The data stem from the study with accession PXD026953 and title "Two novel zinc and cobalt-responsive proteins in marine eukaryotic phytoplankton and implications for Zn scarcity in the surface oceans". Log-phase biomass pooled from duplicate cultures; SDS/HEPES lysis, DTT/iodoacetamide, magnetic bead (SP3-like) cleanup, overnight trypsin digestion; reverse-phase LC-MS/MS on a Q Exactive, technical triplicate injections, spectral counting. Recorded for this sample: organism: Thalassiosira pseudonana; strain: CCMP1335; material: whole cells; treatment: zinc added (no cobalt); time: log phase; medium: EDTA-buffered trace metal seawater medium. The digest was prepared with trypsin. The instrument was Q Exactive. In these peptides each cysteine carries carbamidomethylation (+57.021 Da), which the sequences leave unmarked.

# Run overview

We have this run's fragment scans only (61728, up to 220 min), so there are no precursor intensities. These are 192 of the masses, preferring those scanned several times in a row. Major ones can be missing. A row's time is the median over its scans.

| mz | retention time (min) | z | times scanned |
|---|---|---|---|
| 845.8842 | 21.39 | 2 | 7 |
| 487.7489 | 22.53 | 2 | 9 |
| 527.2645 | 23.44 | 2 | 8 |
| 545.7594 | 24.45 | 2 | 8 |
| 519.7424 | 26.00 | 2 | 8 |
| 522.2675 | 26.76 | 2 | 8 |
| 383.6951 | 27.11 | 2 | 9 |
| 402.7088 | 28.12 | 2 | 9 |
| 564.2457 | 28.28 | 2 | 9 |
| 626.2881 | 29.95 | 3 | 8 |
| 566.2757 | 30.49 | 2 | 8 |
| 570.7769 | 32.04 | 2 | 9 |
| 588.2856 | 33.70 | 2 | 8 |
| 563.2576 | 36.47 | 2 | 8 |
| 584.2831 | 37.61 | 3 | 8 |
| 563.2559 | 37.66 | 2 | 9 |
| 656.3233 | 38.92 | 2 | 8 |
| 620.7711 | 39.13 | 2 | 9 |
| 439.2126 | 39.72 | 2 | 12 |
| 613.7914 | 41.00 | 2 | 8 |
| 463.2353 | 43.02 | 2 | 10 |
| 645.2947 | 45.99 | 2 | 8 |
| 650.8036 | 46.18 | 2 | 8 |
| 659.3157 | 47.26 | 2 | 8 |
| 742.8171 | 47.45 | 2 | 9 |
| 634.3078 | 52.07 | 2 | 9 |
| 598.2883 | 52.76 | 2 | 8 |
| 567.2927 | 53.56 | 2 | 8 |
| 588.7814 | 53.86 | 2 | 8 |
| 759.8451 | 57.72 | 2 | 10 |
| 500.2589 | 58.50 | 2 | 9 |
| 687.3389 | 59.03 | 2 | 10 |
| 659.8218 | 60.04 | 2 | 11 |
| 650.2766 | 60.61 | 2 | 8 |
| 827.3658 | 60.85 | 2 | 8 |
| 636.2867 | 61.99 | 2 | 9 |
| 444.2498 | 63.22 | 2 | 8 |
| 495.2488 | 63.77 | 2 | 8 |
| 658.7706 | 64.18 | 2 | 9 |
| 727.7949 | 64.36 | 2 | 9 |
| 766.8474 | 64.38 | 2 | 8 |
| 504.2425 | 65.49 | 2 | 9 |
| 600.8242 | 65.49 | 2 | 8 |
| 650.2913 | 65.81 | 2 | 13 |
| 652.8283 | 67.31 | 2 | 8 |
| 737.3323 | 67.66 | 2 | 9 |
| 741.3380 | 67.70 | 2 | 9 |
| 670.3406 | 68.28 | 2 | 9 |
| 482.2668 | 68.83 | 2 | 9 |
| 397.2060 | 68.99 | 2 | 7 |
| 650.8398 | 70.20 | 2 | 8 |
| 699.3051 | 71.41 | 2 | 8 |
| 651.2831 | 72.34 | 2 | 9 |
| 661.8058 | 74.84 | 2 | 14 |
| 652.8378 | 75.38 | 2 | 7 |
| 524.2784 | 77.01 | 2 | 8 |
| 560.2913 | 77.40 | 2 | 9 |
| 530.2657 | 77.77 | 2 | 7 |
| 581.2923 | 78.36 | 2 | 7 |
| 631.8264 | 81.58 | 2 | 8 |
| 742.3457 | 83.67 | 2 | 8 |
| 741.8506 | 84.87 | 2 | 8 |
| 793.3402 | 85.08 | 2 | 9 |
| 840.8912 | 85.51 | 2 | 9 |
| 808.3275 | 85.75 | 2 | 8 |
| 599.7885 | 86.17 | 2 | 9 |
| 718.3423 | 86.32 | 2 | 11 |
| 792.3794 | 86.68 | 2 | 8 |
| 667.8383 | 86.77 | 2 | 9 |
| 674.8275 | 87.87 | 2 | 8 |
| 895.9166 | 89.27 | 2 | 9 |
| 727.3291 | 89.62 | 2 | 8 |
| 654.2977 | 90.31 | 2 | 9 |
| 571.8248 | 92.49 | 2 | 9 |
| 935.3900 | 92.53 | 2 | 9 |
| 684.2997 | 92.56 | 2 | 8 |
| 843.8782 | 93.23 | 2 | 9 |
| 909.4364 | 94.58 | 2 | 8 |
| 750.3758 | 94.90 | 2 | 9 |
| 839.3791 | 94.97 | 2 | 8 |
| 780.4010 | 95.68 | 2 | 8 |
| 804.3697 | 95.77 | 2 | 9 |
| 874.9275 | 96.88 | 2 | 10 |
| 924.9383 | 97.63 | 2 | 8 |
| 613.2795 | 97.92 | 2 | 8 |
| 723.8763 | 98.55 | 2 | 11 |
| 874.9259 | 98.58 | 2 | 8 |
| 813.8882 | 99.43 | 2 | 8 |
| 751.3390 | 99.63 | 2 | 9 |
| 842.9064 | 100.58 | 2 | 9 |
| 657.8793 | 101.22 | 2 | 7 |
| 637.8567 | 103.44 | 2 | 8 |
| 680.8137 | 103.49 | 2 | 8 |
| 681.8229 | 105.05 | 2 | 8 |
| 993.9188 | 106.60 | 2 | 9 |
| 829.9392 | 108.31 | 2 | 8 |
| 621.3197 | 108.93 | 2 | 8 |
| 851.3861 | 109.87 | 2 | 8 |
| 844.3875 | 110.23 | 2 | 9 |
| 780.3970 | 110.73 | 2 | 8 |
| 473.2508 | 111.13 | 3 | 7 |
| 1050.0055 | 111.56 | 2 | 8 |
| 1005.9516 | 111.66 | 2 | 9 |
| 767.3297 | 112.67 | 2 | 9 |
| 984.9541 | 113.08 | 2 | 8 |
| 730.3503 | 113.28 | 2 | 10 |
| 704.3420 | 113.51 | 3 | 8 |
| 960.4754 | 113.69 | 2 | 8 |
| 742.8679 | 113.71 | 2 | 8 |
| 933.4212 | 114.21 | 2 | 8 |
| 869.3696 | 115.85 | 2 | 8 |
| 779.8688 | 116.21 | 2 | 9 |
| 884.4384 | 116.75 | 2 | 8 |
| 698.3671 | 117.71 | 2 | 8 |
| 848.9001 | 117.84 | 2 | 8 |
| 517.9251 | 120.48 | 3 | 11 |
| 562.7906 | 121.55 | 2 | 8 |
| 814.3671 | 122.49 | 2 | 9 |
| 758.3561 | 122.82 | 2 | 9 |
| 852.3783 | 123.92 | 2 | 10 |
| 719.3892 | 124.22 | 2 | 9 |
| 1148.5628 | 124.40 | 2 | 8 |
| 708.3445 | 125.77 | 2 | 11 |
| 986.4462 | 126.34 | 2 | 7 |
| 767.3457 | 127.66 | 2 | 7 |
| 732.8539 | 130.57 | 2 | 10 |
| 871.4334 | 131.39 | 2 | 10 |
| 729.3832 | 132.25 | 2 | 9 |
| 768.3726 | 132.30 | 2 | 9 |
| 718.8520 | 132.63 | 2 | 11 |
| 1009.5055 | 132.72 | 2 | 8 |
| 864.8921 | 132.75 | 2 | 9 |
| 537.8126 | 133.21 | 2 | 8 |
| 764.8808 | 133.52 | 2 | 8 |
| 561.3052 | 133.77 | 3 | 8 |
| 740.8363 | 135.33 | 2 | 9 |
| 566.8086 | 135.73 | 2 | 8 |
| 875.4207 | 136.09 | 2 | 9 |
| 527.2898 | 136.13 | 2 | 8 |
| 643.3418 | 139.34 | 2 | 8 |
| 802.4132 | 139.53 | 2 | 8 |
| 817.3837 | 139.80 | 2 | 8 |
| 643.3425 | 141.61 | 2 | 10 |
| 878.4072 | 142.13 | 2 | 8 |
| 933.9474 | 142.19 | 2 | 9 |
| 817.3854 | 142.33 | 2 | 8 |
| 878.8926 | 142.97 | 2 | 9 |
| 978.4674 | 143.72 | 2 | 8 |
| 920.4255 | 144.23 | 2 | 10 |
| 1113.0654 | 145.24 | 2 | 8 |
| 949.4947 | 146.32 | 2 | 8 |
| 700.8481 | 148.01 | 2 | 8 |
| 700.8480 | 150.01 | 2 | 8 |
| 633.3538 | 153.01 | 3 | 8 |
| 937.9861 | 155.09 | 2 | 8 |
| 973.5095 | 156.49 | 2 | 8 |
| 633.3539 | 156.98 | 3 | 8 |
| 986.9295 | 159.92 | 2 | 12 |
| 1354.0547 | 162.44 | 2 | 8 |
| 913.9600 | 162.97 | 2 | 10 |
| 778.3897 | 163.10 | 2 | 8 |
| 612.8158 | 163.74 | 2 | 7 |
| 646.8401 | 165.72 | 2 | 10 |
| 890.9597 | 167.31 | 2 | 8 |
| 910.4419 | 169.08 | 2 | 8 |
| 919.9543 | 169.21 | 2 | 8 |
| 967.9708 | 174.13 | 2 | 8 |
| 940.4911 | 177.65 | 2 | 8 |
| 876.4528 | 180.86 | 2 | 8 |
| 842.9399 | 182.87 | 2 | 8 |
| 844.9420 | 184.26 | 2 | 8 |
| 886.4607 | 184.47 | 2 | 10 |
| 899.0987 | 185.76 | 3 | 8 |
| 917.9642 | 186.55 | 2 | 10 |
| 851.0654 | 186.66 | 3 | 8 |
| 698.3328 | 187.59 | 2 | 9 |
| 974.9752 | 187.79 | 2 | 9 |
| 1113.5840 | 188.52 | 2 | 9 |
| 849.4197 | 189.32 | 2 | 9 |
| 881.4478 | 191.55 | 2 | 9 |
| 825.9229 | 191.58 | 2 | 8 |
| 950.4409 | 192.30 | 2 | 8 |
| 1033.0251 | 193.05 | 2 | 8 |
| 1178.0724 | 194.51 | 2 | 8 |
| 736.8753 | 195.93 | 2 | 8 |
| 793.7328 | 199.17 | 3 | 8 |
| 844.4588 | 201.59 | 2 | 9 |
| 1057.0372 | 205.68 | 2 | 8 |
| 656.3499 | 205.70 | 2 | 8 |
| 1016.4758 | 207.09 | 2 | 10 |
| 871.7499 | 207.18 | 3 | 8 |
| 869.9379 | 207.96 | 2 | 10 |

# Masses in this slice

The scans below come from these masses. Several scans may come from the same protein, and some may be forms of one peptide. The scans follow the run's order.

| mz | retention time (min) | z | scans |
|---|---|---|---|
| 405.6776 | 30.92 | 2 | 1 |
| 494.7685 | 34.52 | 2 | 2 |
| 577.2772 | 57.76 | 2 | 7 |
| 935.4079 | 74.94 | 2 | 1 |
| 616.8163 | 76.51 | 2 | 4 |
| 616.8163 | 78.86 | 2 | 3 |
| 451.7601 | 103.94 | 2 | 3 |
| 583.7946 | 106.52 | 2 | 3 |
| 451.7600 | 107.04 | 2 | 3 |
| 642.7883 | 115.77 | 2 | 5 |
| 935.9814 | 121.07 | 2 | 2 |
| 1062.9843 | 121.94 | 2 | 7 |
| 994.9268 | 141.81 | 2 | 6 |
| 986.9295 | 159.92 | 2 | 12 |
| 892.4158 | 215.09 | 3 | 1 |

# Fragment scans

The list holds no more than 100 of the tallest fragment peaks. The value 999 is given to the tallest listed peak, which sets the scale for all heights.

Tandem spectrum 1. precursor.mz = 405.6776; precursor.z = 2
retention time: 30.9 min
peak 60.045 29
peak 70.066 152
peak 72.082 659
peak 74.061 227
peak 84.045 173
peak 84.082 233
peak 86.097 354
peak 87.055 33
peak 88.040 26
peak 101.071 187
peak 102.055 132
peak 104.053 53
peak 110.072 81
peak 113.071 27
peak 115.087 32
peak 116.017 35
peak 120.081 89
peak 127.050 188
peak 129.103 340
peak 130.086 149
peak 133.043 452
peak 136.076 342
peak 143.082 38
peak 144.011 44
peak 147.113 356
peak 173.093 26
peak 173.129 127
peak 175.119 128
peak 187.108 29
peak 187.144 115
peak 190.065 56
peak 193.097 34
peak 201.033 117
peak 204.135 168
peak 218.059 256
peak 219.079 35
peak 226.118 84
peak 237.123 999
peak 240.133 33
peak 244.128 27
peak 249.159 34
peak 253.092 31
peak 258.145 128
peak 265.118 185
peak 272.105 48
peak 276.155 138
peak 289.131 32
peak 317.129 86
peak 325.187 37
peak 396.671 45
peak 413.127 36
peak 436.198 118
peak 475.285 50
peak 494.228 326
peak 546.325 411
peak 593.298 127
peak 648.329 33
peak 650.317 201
Fragment matches:
147.113 y1
276.155 y2
494.228 y4
593.298 y5
650.317 y6
218.059 b2
317.129 b3
129.103 y1-H2O
130.086 y1-NH3
258.145 y2-H2O
133.043 a1
190.065 a2
289.131 a3
396.671 prec-H2O 2+
226.118 GVS-H2O internal
244.128 GVS internal
60.045 imm. S
72.082 imm. V
84.045 imm. E-H2O
84.082 imm. K-NH3
102.055 imm. E
104.053 imm. M
Plausible peptides:
* CGVSMEK (prob. 99%)

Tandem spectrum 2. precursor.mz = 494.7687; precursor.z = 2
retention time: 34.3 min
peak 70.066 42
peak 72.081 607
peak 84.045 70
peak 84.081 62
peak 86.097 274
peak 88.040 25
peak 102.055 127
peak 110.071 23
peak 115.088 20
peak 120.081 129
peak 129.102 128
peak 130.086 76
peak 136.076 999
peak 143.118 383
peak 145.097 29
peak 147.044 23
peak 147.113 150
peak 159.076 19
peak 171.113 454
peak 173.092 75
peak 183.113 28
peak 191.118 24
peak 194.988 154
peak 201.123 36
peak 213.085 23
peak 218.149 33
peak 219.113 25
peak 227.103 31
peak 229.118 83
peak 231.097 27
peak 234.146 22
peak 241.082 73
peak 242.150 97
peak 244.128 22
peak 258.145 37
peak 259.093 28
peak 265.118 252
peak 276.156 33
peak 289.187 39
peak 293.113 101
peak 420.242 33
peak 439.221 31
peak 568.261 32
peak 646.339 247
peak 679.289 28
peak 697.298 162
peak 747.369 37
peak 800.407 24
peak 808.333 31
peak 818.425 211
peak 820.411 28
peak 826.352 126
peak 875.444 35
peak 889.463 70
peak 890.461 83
Fragment matches:
147.113 y1
234.146 y2
420.242 y4
646.339 y6
818.425 y8
889.463 y9
171.113 b2
242.150 b3
129.102 y1-H2O
130.086 y1-NH3
800.407 y8-H2O
143.118 a2
244.128 AAT internal
70.066 imm. P
72.081 imm. V
84.045 imm. E-H2O
84.081 imm. K-NH3
102.055 imm. E
Plausible peptides:
* VAATPESVSK (prob. 99%)

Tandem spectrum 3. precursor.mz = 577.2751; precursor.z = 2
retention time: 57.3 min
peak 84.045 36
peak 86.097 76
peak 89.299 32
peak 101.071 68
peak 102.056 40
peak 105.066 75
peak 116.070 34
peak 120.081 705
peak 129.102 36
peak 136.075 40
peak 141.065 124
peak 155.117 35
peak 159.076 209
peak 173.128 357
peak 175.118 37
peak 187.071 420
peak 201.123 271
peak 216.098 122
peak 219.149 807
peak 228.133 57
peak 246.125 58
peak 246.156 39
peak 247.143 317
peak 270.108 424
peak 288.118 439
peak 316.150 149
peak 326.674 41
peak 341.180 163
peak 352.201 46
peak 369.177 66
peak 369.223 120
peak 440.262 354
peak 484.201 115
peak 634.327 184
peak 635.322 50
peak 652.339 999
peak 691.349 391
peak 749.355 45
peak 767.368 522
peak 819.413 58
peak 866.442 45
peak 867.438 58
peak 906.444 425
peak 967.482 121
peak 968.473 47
Fragment matches:
116.070 y1
369.223 y3
440.262 y4
652.339 y6
326.674 y6 2+
767.368 y7
866.442 y8
967.482 y9
187.071 b2
288.118 b3
352.201 y3-NH3
634.327 y6-H2O
749.355 y7-H2O
270.108 b3-H2O
369.177 b4-H2O
484.201 b5-H2O
159.076 a2
173.128 TV-CO internal
201.123 TV internal
316.150 TVD internal
84.045 imm. E-H2O
102.056 imm. E
Plausible peptides:
* GETVDPDAPRP (prob. 99%)

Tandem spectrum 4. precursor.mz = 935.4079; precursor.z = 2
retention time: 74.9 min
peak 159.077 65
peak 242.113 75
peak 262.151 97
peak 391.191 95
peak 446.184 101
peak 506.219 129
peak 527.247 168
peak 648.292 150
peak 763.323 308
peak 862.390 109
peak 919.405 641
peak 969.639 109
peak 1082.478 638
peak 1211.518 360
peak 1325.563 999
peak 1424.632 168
Fragment matches:
262.151 y2
391.191 y3
506.219 y4
648.292 y6
763.323 y7
862.390 y8
919.405 y9
1082.478 y10
1211.518 y11
1325.563 y12
1424.632 y13
446.184 b5
527.247 b6-H2O
159.077 a2
Plausible peptides:
* GETGTVNEYGVDAADESR (prob. 99%)

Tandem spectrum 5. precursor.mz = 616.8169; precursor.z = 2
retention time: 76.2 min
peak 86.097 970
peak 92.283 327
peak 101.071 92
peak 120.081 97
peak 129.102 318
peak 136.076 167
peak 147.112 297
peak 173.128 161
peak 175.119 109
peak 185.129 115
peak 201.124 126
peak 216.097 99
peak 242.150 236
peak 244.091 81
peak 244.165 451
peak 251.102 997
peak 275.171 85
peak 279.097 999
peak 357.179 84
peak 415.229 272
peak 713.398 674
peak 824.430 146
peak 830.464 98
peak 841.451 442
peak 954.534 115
Fragment matches:
147.112 y1
244.165 y2
415.229 y4
713.398 y7
841.451 y8
954.534 y9
279.097 b2
129.102 y1-H2O
824.430 y8-NH3
251.102 a2
242.150 LQ internal
86.097 imm. L/I
101.071 imm. Q
136.076 imm. Y
Plausible peptides:
* DYLQGQIGNPK (prob. 99%)

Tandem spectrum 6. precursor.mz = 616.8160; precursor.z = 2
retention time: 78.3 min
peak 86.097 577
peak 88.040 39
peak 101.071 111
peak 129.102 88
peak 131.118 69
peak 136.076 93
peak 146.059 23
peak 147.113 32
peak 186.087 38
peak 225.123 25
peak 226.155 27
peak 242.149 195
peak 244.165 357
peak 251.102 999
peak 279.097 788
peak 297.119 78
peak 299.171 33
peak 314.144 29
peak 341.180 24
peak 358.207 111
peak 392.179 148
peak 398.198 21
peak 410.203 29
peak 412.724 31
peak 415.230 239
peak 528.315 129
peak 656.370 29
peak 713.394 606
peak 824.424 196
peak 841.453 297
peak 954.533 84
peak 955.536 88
Same precursor as scan 5, but 2 min later. Shared peaks include that scan's b2, y1, y2, y4, y7, y8 and y9.
Fragment matches:
147.113 y1
244.165 y2
358.207 y3
415.230 y4
528.315 y5
656.370 y6
713.394 y7
841.453 y8
954.533 y9
279.097 b2
392.179 b3
129.102 y1-H2O
226.155 y2-H2O
341.180 y3-NH3
398.198 y4-NH3
824.424 y8-NH3
88.040 a1
251.102 a2
186.087 QG internal
242.149 LQ internal
299.171 LQG internal
314.144 QGQ internal
86.097 imm. L/I
101.071 imm. Q
136.076 imm. Y
955.536 y9 M+1
Plausible peptides:
* DYLQGQIGNPK (prob. 99%)

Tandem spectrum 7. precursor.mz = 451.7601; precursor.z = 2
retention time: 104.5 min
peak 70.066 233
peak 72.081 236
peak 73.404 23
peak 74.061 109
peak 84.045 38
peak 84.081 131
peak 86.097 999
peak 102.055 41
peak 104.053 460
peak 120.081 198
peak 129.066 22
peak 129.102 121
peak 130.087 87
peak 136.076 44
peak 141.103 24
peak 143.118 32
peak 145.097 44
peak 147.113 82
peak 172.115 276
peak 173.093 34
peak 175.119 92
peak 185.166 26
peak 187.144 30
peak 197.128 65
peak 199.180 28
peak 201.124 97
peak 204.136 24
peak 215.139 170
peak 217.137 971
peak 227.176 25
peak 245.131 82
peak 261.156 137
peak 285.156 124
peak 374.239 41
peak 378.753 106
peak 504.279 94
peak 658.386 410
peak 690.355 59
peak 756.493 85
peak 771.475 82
Fragment matches:
147.113 y1
204.136 y2
261.156 y3
374.239 y4
658.386 y7
771.475 y8
245.131 b2
129.102 y1-H2O
130.087 y1-NH3
217.137 a2
199.180 LL-CO internal
227.176 LL internal
285.156 IGN internal
84.081 imm. K-NH3
86.097 imm. L/I
104.053 imm. M
Plausible peptides:
* MIGNLLGGK (prob. 99%)

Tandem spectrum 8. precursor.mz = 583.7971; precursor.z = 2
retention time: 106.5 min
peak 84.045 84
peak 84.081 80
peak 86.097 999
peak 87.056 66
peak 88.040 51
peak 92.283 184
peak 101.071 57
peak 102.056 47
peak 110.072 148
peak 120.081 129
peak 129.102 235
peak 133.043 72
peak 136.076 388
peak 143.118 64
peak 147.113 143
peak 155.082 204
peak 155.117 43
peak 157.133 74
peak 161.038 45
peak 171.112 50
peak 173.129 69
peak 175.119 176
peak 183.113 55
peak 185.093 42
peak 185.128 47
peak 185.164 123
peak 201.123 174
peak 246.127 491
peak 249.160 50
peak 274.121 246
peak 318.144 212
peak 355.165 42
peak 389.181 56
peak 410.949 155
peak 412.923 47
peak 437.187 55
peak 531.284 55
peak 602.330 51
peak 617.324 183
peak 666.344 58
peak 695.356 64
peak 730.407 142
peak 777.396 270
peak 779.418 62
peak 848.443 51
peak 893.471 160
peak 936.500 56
Fragment matches:
147.113 y1
617.324 y6
730.407 y7
893.471 y8
274.121 b2
437.187 b3
129.102 y1-H2O
201.123 y2-NH3
133.043 a1
246.127 a2
143.118 LG-CO internal
171.112 LG internal
84.081 imm. K-NH3
86.097 imm. L/I
87.056 imm. N
88.040 imm. D
136.076 imm. Y
Plausible peptides:
* CLYLGNIDAK (prob. 60%)
* CIYLGNIDAK (prob. 30%)

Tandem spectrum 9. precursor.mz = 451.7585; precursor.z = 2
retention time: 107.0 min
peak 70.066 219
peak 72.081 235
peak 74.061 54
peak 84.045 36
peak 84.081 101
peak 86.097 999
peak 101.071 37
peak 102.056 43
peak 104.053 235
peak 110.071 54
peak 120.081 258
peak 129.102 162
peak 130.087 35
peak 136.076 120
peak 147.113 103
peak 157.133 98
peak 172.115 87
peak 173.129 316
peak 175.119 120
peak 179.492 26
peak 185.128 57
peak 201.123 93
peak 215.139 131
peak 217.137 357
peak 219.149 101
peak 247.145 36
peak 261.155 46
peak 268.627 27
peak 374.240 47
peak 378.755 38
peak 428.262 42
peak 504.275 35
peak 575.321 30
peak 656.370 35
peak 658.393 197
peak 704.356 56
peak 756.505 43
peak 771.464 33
Same precursor as scan 7, but 3 min later. Recurring here: scan 7's y1, y3, y4, y7 and y8.
Fragment matches:
147.113 y1
261.155 y3
374.240 y4
658.393 y7
771.464 y8
129.102 y1-H2O
130.087 y1-NH3
217.137 a2
84.081 imm. K-NH3
86.097 imm. L/I
104.053 imm. M
Plausible peptides:
* MIGNLLGGK (prob. 98%)

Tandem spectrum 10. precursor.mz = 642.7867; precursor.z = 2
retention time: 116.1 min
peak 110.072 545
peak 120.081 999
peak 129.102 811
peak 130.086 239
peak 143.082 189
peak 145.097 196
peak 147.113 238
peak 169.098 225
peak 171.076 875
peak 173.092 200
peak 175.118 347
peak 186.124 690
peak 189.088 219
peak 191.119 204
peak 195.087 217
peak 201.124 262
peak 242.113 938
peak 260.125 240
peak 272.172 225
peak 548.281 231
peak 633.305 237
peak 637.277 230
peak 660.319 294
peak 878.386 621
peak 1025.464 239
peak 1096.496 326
Fragment matches:
175.118 y1
272.172 y2
660.319 y5
878.386 y7
1025.464 y8
1096.496 y9
189.088 b2
260.125 b3
171.076 b2-H2O
242.113 b3-H2O
145.097 TA-CO internal
173.092 TA internal
120.081 imm. F
Plausible peptides:
* STAFSMDCIPR (prob. 99%)

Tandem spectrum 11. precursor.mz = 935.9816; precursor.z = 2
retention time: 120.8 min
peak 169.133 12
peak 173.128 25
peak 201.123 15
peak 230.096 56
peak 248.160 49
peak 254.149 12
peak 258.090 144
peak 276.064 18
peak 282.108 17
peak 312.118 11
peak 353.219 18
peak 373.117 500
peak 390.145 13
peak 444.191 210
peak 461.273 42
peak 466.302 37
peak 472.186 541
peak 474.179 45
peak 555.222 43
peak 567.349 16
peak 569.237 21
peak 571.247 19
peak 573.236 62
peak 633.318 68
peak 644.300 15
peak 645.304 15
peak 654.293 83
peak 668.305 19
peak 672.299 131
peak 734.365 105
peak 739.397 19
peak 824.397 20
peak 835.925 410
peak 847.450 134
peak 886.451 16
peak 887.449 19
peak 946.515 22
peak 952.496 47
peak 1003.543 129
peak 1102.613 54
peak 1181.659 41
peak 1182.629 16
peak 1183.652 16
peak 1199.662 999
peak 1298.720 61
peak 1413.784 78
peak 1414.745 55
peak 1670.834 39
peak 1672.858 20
Fragment matches:
248.160 y2
461.273 y4
633.318 y6
734.365 y7
847.450 y8
946.515 y9
1003.543 y10
1102.613 y11
1199.662 y12
1298.720 y13
1413.784 y14
1670.834 y16
835.925 y16 2+
886.451 y17 2+
201.123 b2
573.236 b5
672.299 b6
1181.659 y12-H2O
1182.629 y12-NH3
555.222 b5-H2O
654.293 b6-H2O
173.128 a2
230.096 PC-CO internal
254.149 PVG internal
258.090 PC internal
276.064 CD internal
353.219 VPVG internal
373.117 PCD internal
466.302 PVGVI internal
472.186 PCDV internal
567.349 PVGVIT internal
569.237 PCDVP internal
668.305 PCDVPV internal
Plausible peptides:
* VTPCDVPVGVITGDNVTK (prob. 99%)

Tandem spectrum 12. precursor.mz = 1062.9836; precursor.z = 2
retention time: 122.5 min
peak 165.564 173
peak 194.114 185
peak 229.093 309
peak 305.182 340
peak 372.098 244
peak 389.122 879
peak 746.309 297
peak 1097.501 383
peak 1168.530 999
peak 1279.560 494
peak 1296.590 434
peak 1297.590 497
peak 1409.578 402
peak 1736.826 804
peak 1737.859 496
Fragment matches:
305.182 y3
1097.501 y11
1168.530 y12
1296.590 y13
1736.826 y17
229.093 b2
389.122 b3
1279.560 y13-NH3
372.098 b3-NH3
1297.590 y13 M+1
Plausible peptides:
* NNCPVMIQASNGGAQFMTGK (prob. 90%)

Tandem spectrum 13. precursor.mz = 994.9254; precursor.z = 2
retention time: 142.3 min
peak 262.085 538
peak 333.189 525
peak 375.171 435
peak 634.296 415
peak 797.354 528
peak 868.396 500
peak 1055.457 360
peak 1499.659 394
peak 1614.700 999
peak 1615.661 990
Fragment matches:
333.189 y3
634.296 y5
797.354 y6
868.396 y7
1499.659 y12
1614.700 y13
262.085 b2
375.171 b3
Plausible peptides:
* M(ox)NIDTDTQWAYWDGTR (prob. 90%)

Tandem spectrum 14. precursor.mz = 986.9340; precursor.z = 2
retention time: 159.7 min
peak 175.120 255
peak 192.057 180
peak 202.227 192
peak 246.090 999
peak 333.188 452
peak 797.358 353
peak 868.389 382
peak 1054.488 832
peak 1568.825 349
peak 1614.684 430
Relative to scan 13, this peptide measures about 15.98 Da lighter. Shared peaks include scan 13's y3, y6, y7 and y13.
Fragment matches:
175.120 y1
333.188 y3
797.358 y6
868.389 y7
1614.684 y13
246.090 b2
Plausible peptides:
* MNIDTDTQWAYWDGTR (prob. 90%)

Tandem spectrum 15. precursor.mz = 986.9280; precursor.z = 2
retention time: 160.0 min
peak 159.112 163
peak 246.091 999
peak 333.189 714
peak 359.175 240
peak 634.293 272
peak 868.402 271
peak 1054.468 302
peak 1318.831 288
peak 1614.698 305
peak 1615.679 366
The same precursor as scan 14 and at about the same time. Shared peaks include scan 14's b2, y3, y7 and y13.
Fragment matches:
333.189 y3
634.293 y5
868.402 y7
1054.468 y8
1614.698 y13
246.091 b2
359.175 b3
Plausible peptides:
* MNIDTDTQWAYWDGTR (prob. 90%)

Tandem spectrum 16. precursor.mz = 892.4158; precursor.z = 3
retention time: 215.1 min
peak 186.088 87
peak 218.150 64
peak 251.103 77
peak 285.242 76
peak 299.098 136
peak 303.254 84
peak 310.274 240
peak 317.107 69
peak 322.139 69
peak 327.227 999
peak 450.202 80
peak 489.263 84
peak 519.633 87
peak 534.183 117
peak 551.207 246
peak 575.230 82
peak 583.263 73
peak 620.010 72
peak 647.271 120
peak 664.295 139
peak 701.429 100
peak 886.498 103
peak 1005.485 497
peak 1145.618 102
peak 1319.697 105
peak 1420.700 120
Fragment matches:
218.150 y2
489.263 y5
701.429 y7
886.498 y9
1145.618 y12
1319.697 y14
1420.700 y15
1005.485 y20 2+
317.107 b3
551.207 b5
664.295 b6
299.098 b3-H2O
534.183 b5-NH3
647.271 b6-NH3
186.088 AN internal
251.103 SY internal
322.139 SYA internal
Plausible peptides:
* DNSYAIPAFNCTSSSTANAVLEAAAK isolated at M+2 (prob. 80%)
* DNSYAIPAFN(deam)CTSSSTANAVLEAAAK isolated at M+1 (prob. 5%)

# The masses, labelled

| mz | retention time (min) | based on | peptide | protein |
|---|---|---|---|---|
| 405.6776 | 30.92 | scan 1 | CGVSMEK | fructose-bisphosphate aldolase (B8C631) |
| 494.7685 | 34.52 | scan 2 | VAATPESVSK | NAD(P) transhydrogenase, mitochondrial (B8C9R3) |
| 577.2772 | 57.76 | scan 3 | GETVDPDAPRP | GMD1 |
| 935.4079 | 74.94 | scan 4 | GETGTVNEYGVDAADESR | GMD1 |
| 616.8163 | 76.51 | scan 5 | DYLQGQIGNPK | fructose-bisphosphate aldolase (B8C631) |
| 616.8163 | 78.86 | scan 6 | DYLQGQIGNPK | fructose-bisphosphate aldolase (B8C631) |
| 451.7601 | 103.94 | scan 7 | MIGNLLGGK | fructose-bisphosphate aldolase (B8C631) |
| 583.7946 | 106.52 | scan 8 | CLYLGNIDAK (I or L uncertain) | GMD1 |
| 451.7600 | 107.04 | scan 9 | MIGNLLGGK | fructose-bisphosphate aldolase (B8C631) |
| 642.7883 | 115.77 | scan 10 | STAFSMDCIPR | NAD(P) transhydrogenase, mitochondrial (B8C9R3) |
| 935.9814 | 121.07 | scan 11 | VTPCDVPVGVITGDNVTK | fructose-bisphosphate aldolase (B8C631) |
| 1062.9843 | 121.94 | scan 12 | NNCPVMIQASNGGAQFMTGK | fructose-bisphosphate aldolase (B8C631) |
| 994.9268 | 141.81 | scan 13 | M(ox)NIDTDTQWAYWDGTR | fructose-bisphosphate aldolase (B8C631) |
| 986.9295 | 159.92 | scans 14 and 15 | MNIDTDTQWAYWDGTR | fructose-bisphosphate aldolase (B8C631) |
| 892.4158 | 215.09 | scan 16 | DNSYAIPAFNCTSSSTANAVLEAAAK isolated at M+2 (uncertain) | fructose-bisphosphate aldolase (B8C631) |

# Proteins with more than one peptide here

- Scans 1, 5, 6, 7, 9, 11, 12, 13, 14, 15 and 16: 7 peptides of fructose-bisphosphate aldolase (THAPSDRAFT_270288, B8C631, Thalassiosira pseudonana). These scans cover residues 2-19, 26-71, 283-298, 306-316, 343-349 and 385-393 of its 393 residues.
- Scans 2 and 10: 2 peptides of NAD(P) transhydrogenase, mitochondrial (THAPSDRAFT_8524, B8C9R3, Thalassiosira pseudonana). These scans cover residues 75-84 and 169-179 of its 1071 residues.
- Scans 3, 4 and 8: 3 peptides of GDP-mannose 4,6-dehydratase (GMD1, B8C1P6, Thalassiosira pseudonana). These scans cover residues 217-226, 280-297 and 351-361 of its 361 residues.